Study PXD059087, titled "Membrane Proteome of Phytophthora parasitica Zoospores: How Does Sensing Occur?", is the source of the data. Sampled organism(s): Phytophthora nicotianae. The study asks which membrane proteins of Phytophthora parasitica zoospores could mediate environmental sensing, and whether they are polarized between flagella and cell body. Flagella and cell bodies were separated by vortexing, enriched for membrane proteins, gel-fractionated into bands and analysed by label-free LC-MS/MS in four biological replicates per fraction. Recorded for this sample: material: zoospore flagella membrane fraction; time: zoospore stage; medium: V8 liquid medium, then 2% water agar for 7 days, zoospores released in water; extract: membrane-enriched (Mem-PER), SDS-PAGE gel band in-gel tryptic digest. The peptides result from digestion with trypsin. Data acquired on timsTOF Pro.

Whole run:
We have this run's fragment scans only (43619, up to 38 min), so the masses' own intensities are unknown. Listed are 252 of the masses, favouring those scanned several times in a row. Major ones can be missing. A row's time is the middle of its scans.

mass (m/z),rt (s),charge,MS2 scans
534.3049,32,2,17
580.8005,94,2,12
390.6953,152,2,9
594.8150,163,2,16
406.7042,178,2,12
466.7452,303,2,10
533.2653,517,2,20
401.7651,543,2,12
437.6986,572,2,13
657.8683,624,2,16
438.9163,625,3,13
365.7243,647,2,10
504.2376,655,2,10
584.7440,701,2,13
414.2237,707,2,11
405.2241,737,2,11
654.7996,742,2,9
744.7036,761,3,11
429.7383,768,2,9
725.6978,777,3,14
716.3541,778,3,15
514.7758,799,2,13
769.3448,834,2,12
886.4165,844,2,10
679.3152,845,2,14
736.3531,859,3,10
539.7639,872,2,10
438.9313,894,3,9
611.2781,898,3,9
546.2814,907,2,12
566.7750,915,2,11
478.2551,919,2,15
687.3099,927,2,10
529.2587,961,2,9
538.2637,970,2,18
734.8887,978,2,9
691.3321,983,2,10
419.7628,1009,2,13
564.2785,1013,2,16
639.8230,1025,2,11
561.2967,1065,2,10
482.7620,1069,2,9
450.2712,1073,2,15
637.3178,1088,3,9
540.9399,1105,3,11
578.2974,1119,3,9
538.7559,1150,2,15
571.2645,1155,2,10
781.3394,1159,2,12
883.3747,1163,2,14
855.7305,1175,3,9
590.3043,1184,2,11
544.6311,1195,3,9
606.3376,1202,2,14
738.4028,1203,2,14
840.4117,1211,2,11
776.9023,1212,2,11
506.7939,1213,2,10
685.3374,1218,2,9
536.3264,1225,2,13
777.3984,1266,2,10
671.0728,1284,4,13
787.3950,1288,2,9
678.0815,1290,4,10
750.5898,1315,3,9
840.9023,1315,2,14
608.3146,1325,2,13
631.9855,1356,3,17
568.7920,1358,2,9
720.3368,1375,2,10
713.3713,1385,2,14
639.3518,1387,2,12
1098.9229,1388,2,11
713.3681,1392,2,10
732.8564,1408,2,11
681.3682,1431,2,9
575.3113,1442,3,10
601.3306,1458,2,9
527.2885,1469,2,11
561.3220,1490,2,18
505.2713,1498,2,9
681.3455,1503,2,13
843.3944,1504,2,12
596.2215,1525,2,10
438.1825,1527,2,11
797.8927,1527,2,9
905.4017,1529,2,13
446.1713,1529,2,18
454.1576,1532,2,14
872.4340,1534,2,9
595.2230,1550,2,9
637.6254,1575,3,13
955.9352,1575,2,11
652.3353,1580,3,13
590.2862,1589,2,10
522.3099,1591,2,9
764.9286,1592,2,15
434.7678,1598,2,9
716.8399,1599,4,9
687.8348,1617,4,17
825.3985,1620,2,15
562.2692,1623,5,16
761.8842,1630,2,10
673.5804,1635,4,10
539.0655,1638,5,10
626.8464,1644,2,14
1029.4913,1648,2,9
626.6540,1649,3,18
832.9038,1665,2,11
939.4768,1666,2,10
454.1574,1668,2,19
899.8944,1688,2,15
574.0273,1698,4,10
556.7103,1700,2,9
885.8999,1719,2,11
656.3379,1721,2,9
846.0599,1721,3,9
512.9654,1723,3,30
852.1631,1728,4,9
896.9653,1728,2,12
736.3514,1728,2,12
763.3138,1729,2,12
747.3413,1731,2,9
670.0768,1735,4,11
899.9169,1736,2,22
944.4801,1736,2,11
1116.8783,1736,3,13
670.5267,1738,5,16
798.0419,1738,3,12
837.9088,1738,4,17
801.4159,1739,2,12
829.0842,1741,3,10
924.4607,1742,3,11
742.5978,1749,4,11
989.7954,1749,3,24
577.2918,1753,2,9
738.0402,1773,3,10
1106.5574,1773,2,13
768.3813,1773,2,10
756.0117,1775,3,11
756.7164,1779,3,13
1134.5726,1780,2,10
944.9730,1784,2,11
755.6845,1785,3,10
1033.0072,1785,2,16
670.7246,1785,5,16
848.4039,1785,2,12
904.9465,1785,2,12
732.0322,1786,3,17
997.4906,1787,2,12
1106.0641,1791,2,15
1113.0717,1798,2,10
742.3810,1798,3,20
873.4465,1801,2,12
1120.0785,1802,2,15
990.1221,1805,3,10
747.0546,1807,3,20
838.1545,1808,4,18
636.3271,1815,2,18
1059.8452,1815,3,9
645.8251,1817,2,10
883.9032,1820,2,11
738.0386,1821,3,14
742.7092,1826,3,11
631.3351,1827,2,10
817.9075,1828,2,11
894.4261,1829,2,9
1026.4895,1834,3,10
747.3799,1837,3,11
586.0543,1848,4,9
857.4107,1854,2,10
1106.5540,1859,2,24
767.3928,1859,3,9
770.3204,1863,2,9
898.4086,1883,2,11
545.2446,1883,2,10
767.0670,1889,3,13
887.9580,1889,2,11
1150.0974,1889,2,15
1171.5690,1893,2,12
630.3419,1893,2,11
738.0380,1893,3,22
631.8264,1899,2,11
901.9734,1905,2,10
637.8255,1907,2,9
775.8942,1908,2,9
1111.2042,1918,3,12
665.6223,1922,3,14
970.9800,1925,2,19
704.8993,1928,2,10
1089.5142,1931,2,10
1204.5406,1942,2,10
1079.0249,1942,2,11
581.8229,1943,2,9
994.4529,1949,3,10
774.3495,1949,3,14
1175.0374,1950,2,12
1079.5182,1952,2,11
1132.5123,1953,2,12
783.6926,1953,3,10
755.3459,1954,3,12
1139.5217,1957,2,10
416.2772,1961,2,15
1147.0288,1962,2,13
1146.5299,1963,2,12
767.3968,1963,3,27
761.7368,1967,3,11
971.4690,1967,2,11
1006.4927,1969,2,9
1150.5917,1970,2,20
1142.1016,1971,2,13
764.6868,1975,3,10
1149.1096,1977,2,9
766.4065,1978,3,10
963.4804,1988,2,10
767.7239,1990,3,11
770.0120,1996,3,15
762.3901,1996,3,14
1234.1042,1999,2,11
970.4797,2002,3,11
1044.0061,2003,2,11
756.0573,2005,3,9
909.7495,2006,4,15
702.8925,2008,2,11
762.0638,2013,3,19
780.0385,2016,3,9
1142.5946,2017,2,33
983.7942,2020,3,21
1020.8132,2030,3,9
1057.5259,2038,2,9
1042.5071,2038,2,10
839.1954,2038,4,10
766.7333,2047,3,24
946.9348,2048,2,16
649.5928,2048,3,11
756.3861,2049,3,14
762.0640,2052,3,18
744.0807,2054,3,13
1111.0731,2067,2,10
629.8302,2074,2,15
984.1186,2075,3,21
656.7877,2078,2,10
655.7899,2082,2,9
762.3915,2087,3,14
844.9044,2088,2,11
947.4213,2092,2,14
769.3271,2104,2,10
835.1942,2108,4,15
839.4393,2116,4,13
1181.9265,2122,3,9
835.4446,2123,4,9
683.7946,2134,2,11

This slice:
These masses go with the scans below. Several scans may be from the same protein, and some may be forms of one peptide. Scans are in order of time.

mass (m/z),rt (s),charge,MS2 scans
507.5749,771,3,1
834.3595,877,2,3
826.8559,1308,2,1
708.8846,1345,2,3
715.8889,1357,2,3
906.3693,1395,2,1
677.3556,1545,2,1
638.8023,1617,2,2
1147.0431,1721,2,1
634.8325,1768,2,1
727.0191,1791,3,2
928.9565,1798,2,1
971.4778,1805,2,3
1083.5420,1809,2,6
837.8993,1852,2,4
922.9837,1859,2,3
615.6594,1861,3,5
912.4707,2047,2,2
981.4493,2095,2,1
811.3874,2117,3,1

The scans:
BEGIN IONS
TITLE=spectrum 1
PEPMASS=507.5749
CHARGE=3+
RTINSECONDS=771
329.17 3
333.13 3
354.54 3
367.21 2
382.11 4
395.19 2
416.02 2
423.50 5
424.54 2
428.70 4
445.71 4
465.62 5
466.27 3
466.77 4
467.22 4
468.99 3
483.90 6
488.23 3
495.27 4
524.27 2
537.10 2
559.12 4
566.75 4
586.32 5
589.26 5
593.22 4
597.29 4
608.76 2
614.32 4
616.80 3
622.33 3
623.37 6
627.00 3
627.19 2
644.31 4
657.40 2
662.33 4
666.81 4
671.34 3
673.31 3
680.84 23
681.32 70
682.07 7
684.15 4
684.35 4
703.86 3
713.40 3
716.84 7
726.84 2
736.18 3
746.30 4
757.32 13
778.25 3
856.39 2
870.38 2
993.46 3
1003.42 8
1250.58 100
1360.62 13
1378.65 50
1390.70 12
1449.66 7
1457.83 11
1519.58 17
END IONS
Peptide call: AAQGTVHVC[+57.0215]FSDTK
Est. probability: 90%
Labelled peaks: y5 at 597.29, y6 at 757.32, y7 at 856.39, y7++ at 428.70, y8 at 993.46, y11 at 1250.58, y12 at 1378.65, y13 at 1449.66, y8-H2O++ at 488.23, y11-H2O++ at 616.80, y12-H2O at 1360.62, y12-NH3++ at 681.32, y13-NH3++ at 716.84

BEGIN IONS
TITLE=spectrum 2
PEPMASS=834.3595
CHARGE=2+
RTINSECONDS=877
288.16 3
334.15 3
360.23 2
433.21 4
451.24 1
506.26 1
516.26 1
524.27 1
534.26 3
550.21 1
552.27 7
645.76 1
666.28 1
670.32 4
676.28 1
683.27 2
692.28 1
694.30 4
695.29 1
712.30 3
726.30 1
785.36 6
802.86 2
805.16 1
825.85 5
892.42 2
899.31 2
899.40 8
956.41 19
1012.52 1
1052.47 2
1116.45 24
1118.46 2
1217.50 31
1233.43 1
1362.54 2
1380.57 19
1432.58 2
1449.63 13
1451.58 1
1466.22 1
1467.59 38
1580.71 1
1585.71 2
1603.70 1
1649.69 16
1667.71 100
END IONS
Peptide call: SISYTC[+57.0215]GNDYM[+15.9949]AAAK
Est. probability: 99%
Labelled peaks: y4 at 360.23, y6 at 670.32, y7 at 785.36, y8 at 899.40, y9 at 956.41, y10 at 1116.45, y11 at 1217.50, y12 at 1380.57, y13 at 1467.59, y14 at 1580.71, b3 at 288.16, b5 at 552.27, b6 at 712.30, y9-CH4SO at 892.42, y10-NH3++ at 550.21, y12-H2O at 1362.54, b4-H2O at 433.21, b5-H2O at 534.26, b6-H2O at 694.30, b13-H2O at 1432.58, a5 at 524.27, parent-NH3++ at 825.85

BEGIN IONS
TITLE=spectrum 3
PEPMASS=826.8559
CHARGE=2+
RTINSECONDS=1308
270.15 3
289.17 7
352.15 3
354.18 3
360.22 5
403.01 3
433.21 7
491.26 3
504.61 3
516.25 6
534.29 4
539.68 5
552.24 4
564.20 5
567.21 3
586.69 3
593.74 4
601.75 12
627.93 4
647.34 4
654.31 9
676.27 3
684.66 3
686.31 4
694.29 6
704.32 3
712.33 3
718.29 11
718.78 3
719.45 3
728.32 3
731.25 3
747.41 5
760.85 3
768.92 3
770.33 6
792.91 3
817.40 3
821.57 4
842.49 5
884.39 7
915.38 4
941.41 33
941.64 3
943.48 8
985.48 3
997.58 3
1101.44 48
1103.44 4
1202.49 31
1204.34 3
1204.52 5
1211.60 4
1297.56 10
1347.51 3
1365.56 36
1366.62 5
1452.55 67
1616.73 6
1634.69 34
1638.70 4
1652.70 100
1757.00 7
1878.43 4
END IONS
Compared with scan 2, the neutral mass is about 15.01 Da lighter. The peaks in common include that scan's y4. Shifted by that mass: that scan's y8 to 884.39, y9 to 941.41, y10 to 1101.44, y11 to 1202.49, y12 to 1365.56.
Peptide call: SISYTC[+57.0215]GN[+0.9840]DYMAAAK
Est. probability: 65%
Labelled peaks: y4 at 360.22, y5 at 491.26, y8 at 884.39, y9 at 941.41, y10 at 1101.44, y11 at 1202.49, y11++ at 601.75, y12 at 1365.56, y13 at 1452.55, y13-NH3++ at 718.29, b3-H2O at 270.15, b4-H2O at 433.21, b6-H2O at 694.29, b12-NH3 at 1347.51, parent at 1652.70, int(SYT) at 352.15

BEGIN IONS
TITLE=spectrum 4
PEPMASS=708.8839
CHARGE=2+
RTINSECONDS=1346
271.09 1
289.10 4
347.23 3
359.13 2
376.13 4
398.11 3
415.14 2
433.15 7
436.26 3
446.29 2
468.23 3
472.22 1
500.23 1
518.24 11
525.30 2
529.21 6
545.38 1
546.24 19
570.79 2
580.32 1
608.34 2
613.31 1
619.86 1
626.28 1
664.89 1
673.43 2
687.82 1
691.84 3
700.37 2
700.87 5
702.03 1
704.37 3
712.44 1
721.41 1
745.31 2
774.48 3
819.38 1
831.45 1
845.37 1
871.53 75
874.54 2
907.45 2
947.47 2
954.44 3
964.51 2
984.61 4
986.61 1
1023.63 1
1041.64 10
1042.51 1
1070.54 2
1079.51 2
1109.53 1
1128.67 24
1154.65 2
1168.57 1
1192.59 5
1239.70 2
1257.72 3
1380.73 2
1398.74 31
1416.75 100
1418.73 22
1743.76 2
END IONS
Peptide call: C[+57.0215]QSGLPTQVVTVK
Est. probability: 99%
Labelled peaks: y3 at 347.23, y4 at 446.29, y5 at 545.38, y6 at 673.43, y7 at 774.48, y8 at 871.53, y8++ at 436.26, y9 at 984.61, y10 at 1041.64, y11 at 1128.67, b2 at 289.10, b3 at 376.13, b4 at 433.15, b5 at 546.24, b10 at 1070.54, y10-H2O at 1023.63, y12-NH3 at 1239.70, y12-H2O++ at 619.86, b2-H2O at 271.09, b4-H2O at 415.14, b5-NH3 at 529.21, b9-NH3 at 954.44, a5 at 518.24, parent-NH3++ at 700.37, parent at 1416.75, int(PTQVV) at 525.30

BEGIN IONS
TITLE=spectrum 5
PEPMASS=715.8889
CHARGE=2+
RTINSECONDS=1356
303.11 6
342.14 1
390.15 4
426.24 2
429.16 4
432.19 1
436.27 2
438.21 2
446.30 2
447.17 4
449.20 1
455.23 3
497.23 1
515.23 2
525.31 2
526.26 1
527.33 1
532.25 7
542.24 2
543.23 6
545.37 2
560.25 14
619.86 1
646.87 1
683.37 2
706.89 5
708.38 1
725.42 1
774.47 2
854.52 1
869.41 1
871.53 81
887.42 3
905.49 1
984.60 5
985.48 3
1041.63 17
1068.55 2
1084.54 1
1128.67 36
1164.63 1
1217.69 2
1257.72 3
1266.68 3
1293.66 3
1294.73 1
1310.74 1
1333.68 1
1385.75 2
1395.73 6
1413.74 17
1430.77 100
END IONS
Compared with scan 4, the neutral mass is about 14.01 Da heavier. Recurring here: that scan's y4, y5, y7, y8, y8++, y9, y10 and y11. Moved by the same mass: scan 4's b2 to 303.11, b5 to 560.25, b10 to 1084.54.
Peptide call: C[+71.0371]QSGLPTQVVTVK
Est. probability: 70%
Labelled peaks: y4 at 446.30, y5 at 545.37, y7 at 774.47, y8 at 871.53, y8++ at 436.27, y9 at 984.60, y10 at 1041.63, y11 at 1128.67, b2 at 303.11, b3 at 390.15, b5 at 560.25, b9 at 985.48, b10 at 1084.54, y12-H2O++ at 619.86, b4-H2O at 429.16, b5-H2O at 542.24, b5-NH3 at 543.23, a5 at 532.25, parent-H2O++ at 706.89, parent at 1430.77, int(PTQV) at 426.24

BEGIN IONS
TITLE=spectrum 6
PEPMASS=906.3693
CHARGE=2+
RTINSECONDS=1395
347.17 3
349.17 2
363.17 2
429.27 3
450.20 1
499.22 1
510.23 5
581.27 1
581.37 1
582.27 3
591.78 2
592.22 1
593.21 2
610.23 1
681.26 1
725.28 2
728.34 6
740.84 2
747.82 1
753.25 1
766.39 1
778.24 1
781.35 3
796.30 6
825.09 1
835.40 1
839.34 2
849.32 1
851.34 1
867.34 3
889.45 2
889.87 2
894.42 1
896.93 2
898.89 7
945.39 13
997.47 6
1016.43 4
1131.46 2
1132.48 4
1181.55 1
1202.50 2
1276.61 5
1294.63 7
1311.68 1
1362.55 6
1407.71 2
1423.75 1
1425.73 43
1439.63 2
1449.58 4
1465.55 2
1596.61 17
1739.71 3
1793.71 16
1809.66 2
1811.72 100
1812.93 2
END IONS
Peptide call: SQFSC[+57.0215]ADAGC[+57.0215]FAYGDR
Est. probability: 99%
Labelled peaks: y3 at 347.17, y4 at 510.23, y5 at 581.27, y6 at 728.34, y8 at 945.39, y9 at 1016.43, y10 at 1131.46, y11 at 1202.50, y12 at 1362.55, y13 at 1449.58, y13++ at 725.28, y14 at 1596.61, b3 at 363.17, b4 at 450.20, b5 at 610.23, b6 at 681.26, b7 at 796.30, b8 at 867.34, b13 at 1465.55, b5-H2O at 592.22, b5-NH3 at 593.21, b8-H2O at 849.32, a8 at 839.34, parent at 1811.72

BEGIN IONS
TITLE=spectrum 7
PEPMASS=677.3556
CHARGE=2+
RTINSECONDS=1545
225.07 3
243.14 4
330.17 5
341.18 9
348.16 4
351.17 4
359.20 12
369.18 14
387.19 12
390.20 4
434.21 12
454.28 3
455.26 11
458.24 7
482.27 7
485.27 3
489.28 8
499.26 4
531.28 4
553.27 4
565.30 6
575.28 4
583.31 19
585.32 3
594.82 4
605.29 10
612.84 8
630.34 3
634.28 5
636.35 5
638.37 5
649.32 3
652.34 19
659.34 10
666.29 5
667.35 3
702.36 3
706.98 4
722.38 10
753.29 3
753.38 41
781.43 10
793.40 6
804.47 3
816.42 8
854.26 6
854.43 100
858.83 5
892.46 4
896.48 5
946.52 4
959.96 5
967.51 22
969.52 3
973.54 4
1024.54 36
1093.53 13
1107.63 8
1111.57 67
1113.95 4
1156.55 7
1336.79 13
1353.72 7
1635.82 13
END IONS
Peptide call: ELSGITTYVADGK
Est. probability: 99%
Labelled peaks: y4 at 390.20, y5 at 489.28, y6 at 652.34, y7 at 753.38, y8 at 854.43, y9 at 967.51, y10 at 1024.54, y11 at 1111.57, y12++ at 612.84, b2 at 243.14, b3 at 330.17, b4 at 387.19, b7 at 702.36, b4-H2O at 369.18, b5-H2O at 482.27, b6-H2O at 583.31, b9-H2O at 946.52

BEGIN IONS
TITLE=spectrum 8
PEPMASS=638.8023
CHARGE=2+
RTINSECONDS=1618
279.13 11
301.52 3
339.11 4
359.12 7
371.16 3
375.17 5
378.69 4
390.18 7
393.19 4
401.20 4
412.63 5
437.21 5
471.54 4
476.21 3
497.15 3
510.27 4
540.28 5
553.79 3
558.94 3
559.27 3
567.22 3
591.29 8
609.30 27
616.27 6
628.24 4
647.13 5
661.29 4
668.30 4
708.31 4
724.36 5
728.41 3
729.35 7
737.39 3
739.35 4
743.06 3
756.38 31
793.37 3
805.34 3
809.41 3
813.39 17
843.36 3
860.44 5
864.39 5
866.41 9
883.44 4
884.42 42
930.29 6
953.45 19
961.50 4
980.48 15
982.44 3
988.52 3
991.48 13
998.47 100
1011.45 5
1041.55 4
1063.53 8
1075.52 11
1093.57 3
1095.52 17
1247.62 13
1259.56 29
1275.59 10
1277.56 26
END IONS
Peptide call: HDIATAFGANPY
Est. probability: 99%
Labelled peaks: y2 at 279.13, y6 at 668.30, y7 at 739.35, b4 at 437.21, b6 at 609.30, b7 at 756.38, b7++ at 378.69, b8 at 813.39, b9 at 884.42, b10 at 998.47, b11 at 1095.52, y3-H2O at 375.17, b6-H2O at 591.29, b9-H2O at 866.41

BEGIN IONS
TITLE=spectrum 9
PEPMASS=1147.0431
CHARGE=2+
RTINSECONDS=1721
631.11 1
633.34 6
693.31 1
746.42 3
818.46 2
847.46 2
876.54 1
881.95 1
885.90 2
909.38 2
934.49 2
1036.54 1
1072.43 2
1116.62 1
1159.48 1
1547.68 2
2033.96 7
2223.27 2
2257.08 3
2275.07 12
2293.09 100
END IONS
Peptide call: GTTPLYLTSTVSYESNANSC[+57.0215]K
Est. probability: 90%
Labelled peaks: y6 at 693.31, y8 at 909.38, y9 at 1072.43, y10 at 1159.48, y14 at 1547.68, y18 at 2033.96, b6 at 633.34, b7 at 746.42, b8 at 847.46, b9 at 934.49, b11-H2O at 1116.62, parent at 2293.09

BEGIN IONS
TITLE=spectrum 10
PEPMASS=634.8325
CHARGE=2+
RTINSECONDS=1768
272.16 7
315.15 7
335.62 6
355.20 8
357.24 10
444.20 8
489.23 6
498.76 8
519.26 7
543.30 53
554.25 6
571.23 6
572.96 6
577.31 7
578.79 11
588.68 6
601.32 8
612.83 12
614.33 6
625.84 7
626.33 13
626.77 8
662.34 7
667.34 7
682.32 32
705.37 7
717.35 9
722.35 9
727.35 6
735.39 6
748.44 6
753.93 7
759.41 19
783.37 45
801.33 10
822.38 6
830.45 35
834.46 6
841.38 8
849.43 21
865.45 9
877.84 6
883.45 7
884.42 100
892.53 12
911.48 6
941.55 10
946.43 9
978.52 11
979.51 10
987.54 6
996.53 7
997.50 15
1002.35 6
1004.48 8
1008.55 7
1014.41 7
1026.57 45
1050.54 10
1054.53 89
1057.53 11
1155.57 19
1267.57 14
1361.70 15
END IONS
Peptide call: LTGITTYFAD[-18.0106]GK
Est. probability: 85%
Labelled peaks: y5 at 519.26, y6 at 682.32, y7 at 783.37, y8 at 884.42, y9 at 997.50, y10 at 1054.53, y11 at 1155.57, b3 at 272.16

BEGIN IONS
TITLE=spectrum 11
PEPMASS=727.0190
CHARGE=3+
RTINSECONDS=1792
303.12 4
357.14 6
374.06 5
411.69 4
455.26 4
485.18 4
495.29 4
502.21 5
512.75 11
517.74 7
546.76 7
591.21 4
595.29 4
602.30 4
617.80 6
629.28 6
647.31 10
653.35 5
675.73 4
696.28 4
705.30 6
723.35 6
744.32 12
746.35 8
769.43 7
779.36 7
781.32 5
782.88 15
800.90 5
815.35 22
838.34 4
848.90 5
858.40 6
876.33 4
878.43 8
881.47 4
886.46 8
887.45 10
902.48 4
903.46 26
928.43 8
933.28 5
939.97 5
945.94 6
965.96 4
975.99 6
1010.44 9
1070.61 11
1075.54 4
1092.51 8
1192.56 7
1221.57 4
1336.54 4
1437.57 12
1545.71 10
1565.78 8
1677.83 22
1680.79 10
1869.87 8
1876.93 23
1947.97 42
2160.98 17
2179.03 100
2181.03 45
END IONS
Peptide call: C[+57.0215]AAAQLTGITTYLADGNC[+71.0371]HK
Est. probability: 70%
Labelled peaks: y5 at 629.28, y6 at 744.32, y7 at 815.35, y8 at 928.43, y10 at 1192.56, y11++ at 647.31, y14++ at 782.88, y15 at 1677.83, y16++ at 903.46, y17 at 1876.93, y18 at 1947.97, b3 at 303.12, b5 at 502.21, b9 at 886.46, y13-H2O++ at 723.35, y18-NH3++ at 965.96, b5-NH3 at 485.18, parent at 2179.03

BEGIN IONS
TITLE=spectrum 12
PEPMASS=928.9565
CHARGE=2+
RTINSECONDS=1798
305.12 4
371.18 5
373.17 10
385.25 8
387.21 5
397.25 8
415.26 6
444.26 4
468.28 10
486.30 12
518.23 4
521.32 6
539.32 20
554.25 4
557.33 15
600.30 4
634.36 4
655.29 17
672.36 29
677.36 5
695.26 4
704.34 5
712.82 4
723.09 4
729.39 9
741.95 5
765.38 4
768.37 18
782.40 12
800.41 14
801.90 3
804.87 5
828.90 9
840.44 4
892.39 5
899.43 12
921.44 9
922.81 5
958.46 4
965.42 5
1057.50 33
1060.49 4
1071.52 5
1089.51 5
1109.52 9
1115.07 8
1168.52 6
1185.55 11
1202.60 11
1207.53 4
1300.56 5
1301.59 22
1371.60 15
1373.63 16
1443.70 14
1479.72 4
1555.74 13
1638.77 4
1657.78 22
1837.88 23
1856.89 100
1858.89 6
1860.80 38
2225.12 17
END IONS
Peptide call: TVTLAADGAGTMLTYEDK
Est. probability: 99%
Labelled peaks: y4 at 554.25, y5 at 655.29, y6 at 768.37, y7 at 899.43, y9 at 1057.50, y11 at 1185.55, y12 at 1300.56, y13 at 1371.60, y15 at 1555.74, y16++ at 828.90, b4 at 415.26, b5 at 486.30, b6 at 557.33, b7 at 672.36, b8 at 729.39, b9 at 800.41, b12 at 1089.51, b13 at 1202.60, y3-H2O at 373.17, y11-NH3 at 1168.52, y14-H2O++ at 712.82, y16-H2O at 1638.77, b4-H2O at 397.25, b5-H2O at 468.28, b6-H2O at 539.32, b9-H2O at 782.40, b12-H2O at 1071.52, int(VTLA) at 385.25

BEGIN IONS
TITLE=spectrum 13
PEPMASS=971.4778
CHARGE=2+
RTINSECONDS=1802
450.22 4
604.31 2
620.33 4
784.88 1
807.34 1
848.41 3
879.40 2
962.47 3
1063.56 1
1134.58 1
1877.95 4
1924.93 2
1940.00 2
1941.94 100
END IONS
Peptide call: VFGAGATGM[+15.9949]AWSAVAVSESK
Est. probability: 90%
Labelled peaks: y4 at 450.22, y6 at 620.33, y10 at 1063.56, y11 at 1134.58, y18++ at 848.41, b7 at 604.31, b10 at 879.40, parent-H2O++ at 962.47, parent at 1941.94

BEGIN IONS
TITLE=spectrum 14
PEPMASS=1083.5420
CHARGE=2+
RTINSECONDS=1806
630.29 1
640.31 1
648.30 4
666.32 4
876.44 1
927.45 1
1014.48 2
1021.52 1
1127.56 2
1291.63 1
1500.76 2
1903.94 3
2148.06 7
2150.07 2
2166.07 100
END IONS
Peptide call: VYGSGTTPLYLSSTVNYDTK
Est. probability: 90%
Labelled peaks: y5 at 640.31, y8 at 927.45, y9 at 1014.48, y10 at 1127.56, y13 at 1500.76, y18 at 1903.94, b7 at 666.32, b9 at 876.44, b7-H2O at 648.30, b10-H2O at 1021.52, parent at 2166.07

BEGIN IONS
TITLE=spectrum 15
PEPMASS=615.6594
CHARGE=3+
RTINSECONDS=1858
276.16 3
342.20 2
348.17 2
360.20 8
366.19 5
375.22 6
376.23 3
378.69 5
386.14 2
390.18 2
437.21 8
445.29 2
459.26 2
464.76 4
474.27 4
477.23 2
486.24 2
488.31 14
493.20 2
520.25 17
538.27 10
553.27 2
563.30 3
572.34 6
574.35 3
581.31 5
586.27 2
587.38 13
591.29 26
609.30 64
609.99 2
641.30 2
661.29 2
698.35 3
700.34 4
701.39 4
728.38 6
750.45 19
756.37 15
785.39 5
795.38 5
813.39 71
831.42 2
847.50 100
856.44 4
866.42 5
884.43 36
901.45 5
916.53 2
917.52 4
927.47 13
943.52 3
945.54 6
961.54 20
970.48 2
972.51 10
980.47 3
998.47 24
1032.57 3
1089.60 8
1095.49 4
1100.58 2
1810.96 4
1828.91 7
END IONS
Against scan 8, this peptide measures about 568.37 Da heavier. Recurring here: scan 8's b4, b6, b7, b7++, b8, b9 and b10. Moved by the same mass: that scan's y2 to 847.50 (y7 here).
Peptide call: HDIATAFGANPYVIVEK
Est. probability: 99%
Labelled peaks: y2 at 276.16, y4 at 488.31, y5 at 587.38, y6 at 750.45, y7 at 847.50, y8 at 961.54, y9 at 1032.57, y10 at 1089.60, b4 at 437.21, b5 at 538.27, b6 at 609.30, b7 at 756.37, b7++ at 378.69, b8 at 813.39, b9 at 884.43, b10 at 998.47, y8-H2O at 943.52, b5-H2O at 520.25, b6-H2O at 591.29, b8-H2O at 795.38, b9-H2O at 866.42, b10-H2O at 980.47, a6 at 581.31, a7 at 728.38, a8 at 785.39, a10 at 970.48, parent-NH3+++ at 609.99, int(IVE) at 342.20, int(PYV) at 360.20, int(YVI) at 376.23, int(FGAN) at 390.18, int(PYVIVE) at 701.39

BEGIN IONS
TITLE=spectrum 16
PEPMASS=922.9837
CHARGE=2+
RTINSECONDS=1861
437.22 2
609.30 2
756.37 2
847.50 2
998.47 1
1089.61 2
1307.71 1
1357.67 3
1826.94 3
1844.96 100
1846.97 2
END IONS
The same neutral mass as scan 15, at another charge and at about the same time. Shared peaks include scan 15's b4, b6, b7, b10, y7 and y10.
Peptide call: HDIATAFGANPYVIVEK
Est. probability: 90%
Labelled peaks: y7 at 847.50, y10 at 1089.61, y12 at 1307.71, b4 at 437.22, b6 at 609.30, b7 at 756.37, b10 at 998.47, b13 at 1357.67, parent at 1844.96

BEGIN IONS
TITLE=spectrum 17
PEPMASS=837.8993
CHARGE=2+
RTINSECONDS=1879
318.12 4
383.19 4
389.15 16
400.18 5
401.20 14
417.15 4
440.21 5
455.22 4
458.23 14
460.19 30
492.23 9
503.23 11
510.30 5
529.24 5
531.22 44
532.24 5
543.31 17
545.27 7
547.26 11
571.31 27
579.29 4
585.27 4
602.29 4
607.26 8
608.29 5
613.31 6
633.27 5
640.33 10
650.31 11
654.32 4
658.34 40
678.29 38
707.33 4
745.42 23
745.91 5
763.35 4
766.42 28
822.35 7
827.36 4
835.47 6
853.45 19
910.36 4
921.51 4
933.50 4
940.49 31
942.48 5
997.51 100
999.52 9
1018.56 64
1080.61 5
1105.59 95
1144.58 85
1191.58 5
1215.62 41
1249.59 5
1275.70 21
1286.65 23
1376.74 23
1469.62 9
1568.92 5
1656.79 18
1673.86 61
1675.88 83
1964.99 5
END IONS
Peptide call: ADMAAAFGSSPYM[+15.9949]IVK
Est. probability: 90%
Labelled peaks: y6 at 766.42, y7 at 853.45, y8 at 940.49, y9 at 997.51, y10 at 1144.58, y11 at 1215.62, y12 at 1286.65, b4 at 389.15, b5 at 460.19, b6 at 531.22, b7 at 678.29, b9 at 822.35, y9-CH4SO at 933.50, a6 at 503.23
Probably mixed in: ADLTGISPSPNLYLSK/2 at m/z 838.45, with b4 at 401.20, b5 at 458.23, y4 at 510.30, b6 at 571.31, b7 at 658.34, y8 at 921.51, y9 at 1018.56, y10 at 1105.59, y12 at 1275.70, y13 at 1376.74

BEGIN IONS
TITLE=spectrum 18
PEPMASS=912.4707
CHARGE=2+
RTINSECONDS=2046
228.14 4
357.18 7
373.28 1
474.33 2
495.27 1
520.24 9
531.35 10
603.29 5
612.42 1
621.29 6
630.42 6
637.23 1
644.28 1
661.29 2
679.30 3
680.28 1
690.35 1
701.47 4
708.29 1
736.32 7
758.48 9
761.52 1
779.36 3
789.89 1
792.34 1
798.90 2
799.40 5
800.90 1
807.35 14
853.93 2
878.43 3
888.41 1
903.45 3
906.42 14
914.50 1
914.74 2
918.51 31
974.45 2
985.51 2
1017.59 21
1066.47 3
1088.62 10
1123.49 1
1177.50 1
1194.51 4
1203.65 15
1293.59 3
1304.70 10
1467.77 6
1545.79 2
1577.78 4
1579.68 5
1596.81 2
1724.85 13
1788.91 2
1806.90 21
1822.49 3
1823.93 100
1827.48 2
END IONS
Peptide call: VQEYTDAVC[+57.0215]GAVGTLLK
Est. probability: 99%
Labelled peaks: y3 at 373.28, y4 at 474.33, y5 at 531.35, y6 at 630.42, y7 at 701.47, y8 at 758.48, y9 at 918.51, y10 at 1017.59, y11 at 1088.62, y12 at 1203.65, y13 at 1304.70, y14 at 1467.77, y15 at 1596.81, y15++ at 798.90, y16 at 1724.85, b3 at 357.18, b4 at 520.24, b5 at 621.29, b6 at 736.32, b7 at 807.35, b8 at 906.42, b9 at 1066.47, b10 at 1123.49, b11 at 1194.51, b12 at 1293.59, y6-H2O at 612.42, y15-H2O++ at 789.89, y16-H2O++ at 853.93, b5-H2O at 603.29, b8-H2O at 888.41, b11-NH3 at 1177.50, a7 at 779.36, a8 at 878.43, parent-H2O++ at 903.45, parent at 1823.93

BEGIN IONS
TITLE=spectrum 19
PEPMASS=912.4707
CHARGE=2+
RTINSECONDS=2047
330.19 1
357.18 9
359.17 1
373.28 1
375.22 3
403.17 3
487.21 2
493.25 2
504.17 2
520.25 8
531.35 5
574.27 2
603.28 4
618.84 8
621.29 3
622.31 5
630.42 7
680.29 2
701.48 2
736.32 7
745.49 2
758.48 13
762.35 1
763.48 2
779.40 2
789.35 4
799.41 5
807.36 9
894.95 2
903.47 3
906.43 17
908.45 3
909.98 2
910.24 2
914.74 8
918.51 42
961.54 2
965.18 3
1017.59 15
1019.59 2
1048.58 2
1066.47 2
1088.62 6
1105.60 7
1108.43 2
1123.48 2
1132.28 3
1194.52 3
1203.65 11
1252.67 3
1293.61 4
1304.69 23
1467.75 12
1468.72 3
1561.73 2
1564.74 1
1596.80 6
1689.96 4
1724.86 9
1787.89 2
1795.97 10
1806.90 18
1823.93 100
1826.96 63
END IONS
Same precursor as scan 18 and at about the same time. Shared peaks include that scan's y9, y10, y11, y12, y13, y14, y15 and y16.
Peptide call: VQEYTDAVC[+57.0215]GAVGTLLK
Est. probability: 99%
Labelled peaks: y3 at 373.28, y5 at 531.35, y6 at 630.42, y8 at 758.48, y9 at 918.51, y10 at 1017.59, y11 at 1088.62, y12 at 1203.65, y13 at 1304.69, y14 at 1467.75, y15 at 1596.80, y16 at 1724.86, b3 at 357.18, b4 at 520.25, b5 at 621.29, b6 at 736.32, b7 at 807.36, b8 at 906.43, b10 at 1123.48, b11 at 1194.52, b15 at 1564.74, b5-H2O at 603.28, b7-H2O at 789.35, parent-H2O++ at 903.47, parent at 1823.93

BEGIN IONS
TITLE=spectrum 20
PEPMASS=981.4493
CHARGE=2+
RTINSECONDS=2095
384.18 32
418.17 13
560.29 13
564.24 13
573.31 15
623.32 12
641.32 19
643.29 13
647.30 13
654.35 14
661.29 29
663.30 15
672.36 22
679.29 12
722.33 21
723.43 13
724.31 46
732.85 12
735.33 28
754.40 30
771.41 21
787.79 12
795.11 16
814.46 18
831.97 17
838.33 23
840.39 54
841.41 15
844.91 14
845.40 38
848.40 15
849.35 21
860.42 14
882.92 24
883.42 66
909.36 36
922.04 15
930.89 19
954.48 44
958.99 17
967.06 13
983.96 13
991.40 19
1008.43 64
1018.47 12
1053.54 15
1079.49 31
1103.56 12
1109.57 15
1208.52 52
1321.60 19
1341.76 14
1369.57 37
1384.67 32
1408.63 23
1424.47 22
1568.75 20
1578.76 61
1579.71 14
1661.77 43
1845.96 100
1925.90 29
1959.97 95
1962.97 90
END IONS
Peptide call: YNSAQNC[+57.0215]AVAELSGITTY
Est. probability: 99%
Labelled peaks: y3 at 384.18, y6 at 641.32, y7 at 754.40, y8 at 883.42, y9 at 954.48, y10 at 1053.54, b5 at 564.24, b7 at 838.33, b8 at 909.36, b9 at 1008.43, b11 at 1208.52, b12 at 1321.60, b13 at 1408.63, b15 at 1578.76, y6-H2O at 623.32, y15-H2O at 1579.71, b4-H2O at 418.17, b9-NH3 at 991.40, b16-H2O at 1661.77

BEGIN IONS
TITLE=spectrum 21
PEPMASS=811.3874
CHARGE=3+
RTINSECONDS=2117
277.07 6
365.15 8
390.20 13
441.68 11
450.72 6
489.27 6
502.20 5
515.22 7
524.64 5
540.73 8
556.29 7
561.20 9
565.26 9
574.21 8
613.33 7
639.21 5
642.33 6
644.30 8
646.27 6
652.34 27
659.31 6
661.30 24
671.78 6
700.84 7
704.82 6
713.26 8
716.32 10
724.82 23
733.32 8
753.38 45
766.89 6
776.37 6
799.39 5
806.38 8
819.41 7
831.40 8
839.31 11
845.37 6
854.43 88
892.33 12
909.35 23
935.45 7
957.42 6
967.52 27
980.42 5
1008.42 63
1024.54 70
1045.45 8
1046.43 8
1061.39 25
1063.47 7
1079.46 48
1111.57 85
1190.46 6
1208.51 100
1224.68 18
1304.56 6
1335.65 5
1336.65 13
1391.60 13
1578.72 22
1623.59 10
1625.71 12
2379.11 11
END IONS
Compared with scan 20, this peptide measures about 470.26 Da heavier. Shared peaks include that scan's b8, b9 and b11. Shifted by that mass: scan 20's y3 to 854.43 (y8 here), y6 to 1111.57 (y11 here).
Peptide call: YNSAQNC[+57.0215]AVAELSGITTYVADGK
Est. probability: 99%
Labelled peaks: y4 at 390.20, y5 at 489.27, y6 at 652.34, y7 at 753.38, y8 at 854.43, y9 at 967.52, y10 at 1024.54, y11 at 1111.57, y11++ at 556.29, b3 at 365.15, b8 at 909.35, b9 at 1008.42, b10 at 1079.46, b11 at 1208.51, b15 at 1578.72, y13-NH3 at 1336.65, b8-NH3 at 892.33, b12-NH3 at 1304.56, b13-NH3 at 1391.60

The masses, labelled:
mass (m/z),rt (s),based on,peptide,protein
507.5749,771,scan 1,AAQGTVHVC[+57.0215]FSDTK,Uncharacterized protein (A0A0W8CW84)
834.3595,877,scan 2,SISYTC[+57.0215]GNDYM[+15.9949]AAAK,Uncharacterized protein (A0A0W8CW84)
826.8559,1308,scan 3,SISYTC[+57.0215]GN[+0.9840]DYMAAAK (uncertain),"Uncharacterized protein (A0A0W8CW84), if the peptide is right"
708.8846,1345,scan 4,C[+57.0215]QSGLPTQVVTVK,Uncharacterized protein (A0A0W8CW84)
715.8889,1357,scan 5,C[+71.0371]QSGLPTQVVTVK (uncertain),"Uncharacterized protein (A0A0W8CW84), if the peptide is right"
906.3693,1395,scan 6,SQFSC[+57.0215]ADAGC[+57.0215]FAYGDR,Uncharacterized protein (A0A0W8CW84)
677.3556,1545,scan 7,ELSGITTYVADGK,Uncharacterized protein (A0A0W8CW84)
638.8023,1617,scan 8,HDIATAFGANPY,Uncharacterized protein (A0A0W8CW84)
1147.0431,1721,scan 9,GTTPLYLTSTVSYESNANSC[+57.0215]K,Uncharacterized protein (A0A0W8CW84)
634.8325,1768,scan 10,LTGITTYFAD[-18.0106]GK,Uncharacterized protein (A0A0W8CW84)
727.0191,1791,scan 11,C[+57.0215]AAAQLTGITTYLADGNC[+71.0371]HK (uncertain),"Uncharacterized protein (A0A0W8CW84), if the peptide is right"
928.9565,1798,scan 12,TVTLAADGAGTMLTYEDK,Uncharacterized protein (A0A0W8CW84)
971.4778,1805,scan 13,VFGAGATGM[+15.9949]AWSAVAVSESK,Uncharacterized protein (A0A0W8CW84)
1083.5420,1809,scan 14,VYGSGTTPLYLSSTVNYDTK,Uncharacterized protein (A0A0W8CW84)
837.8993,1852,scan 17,ADMAAAFGSSPYM[+15.9949]IVK,Uncharacterized protein (A0A0W8CW84)
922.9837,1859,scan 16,HDIATAFGANPYVIVEK,Uncharacterized protein (A0A0W8CW84)
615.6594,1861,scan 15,HDIATAFGANPYVIVEK,Uncharacterized protein (A0A0W8CW84)
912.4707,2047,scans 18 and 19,VQEYTDAVC[+57.0215]GAVGTLLK,Uncharacterized protein (A0A0W8CW84)
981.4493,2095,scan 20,YNSAQNC[+57.0215]AVAELSGITTY,Uncharacterized protein (A0A0W8CW84)
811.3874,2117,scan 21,YNSAQNC[+57.0215]AVAELSGITTYVADGK,Uncharacterized protein (A0A0W8CW84)

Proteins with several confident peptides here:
- Scans 1, 2, 4, 6, 7, 8, 9, 10, 12, 13, 14, 15, 16, 17, 18, 19, 20 and 21: 16 peptides of Uncharacterized protein (AM587_10004340, A0A0W8CW84). These scans cover residues 1067-1083, 1326-1346, 1711-1726, 1905-1916, 1971-1990, 2322-2334, 2705-2727, 2749-2765, 2768-2801, 2813-2843 and 2890-2907 of its 3014 residues. Scans 3, 5 and 11 may belong here too.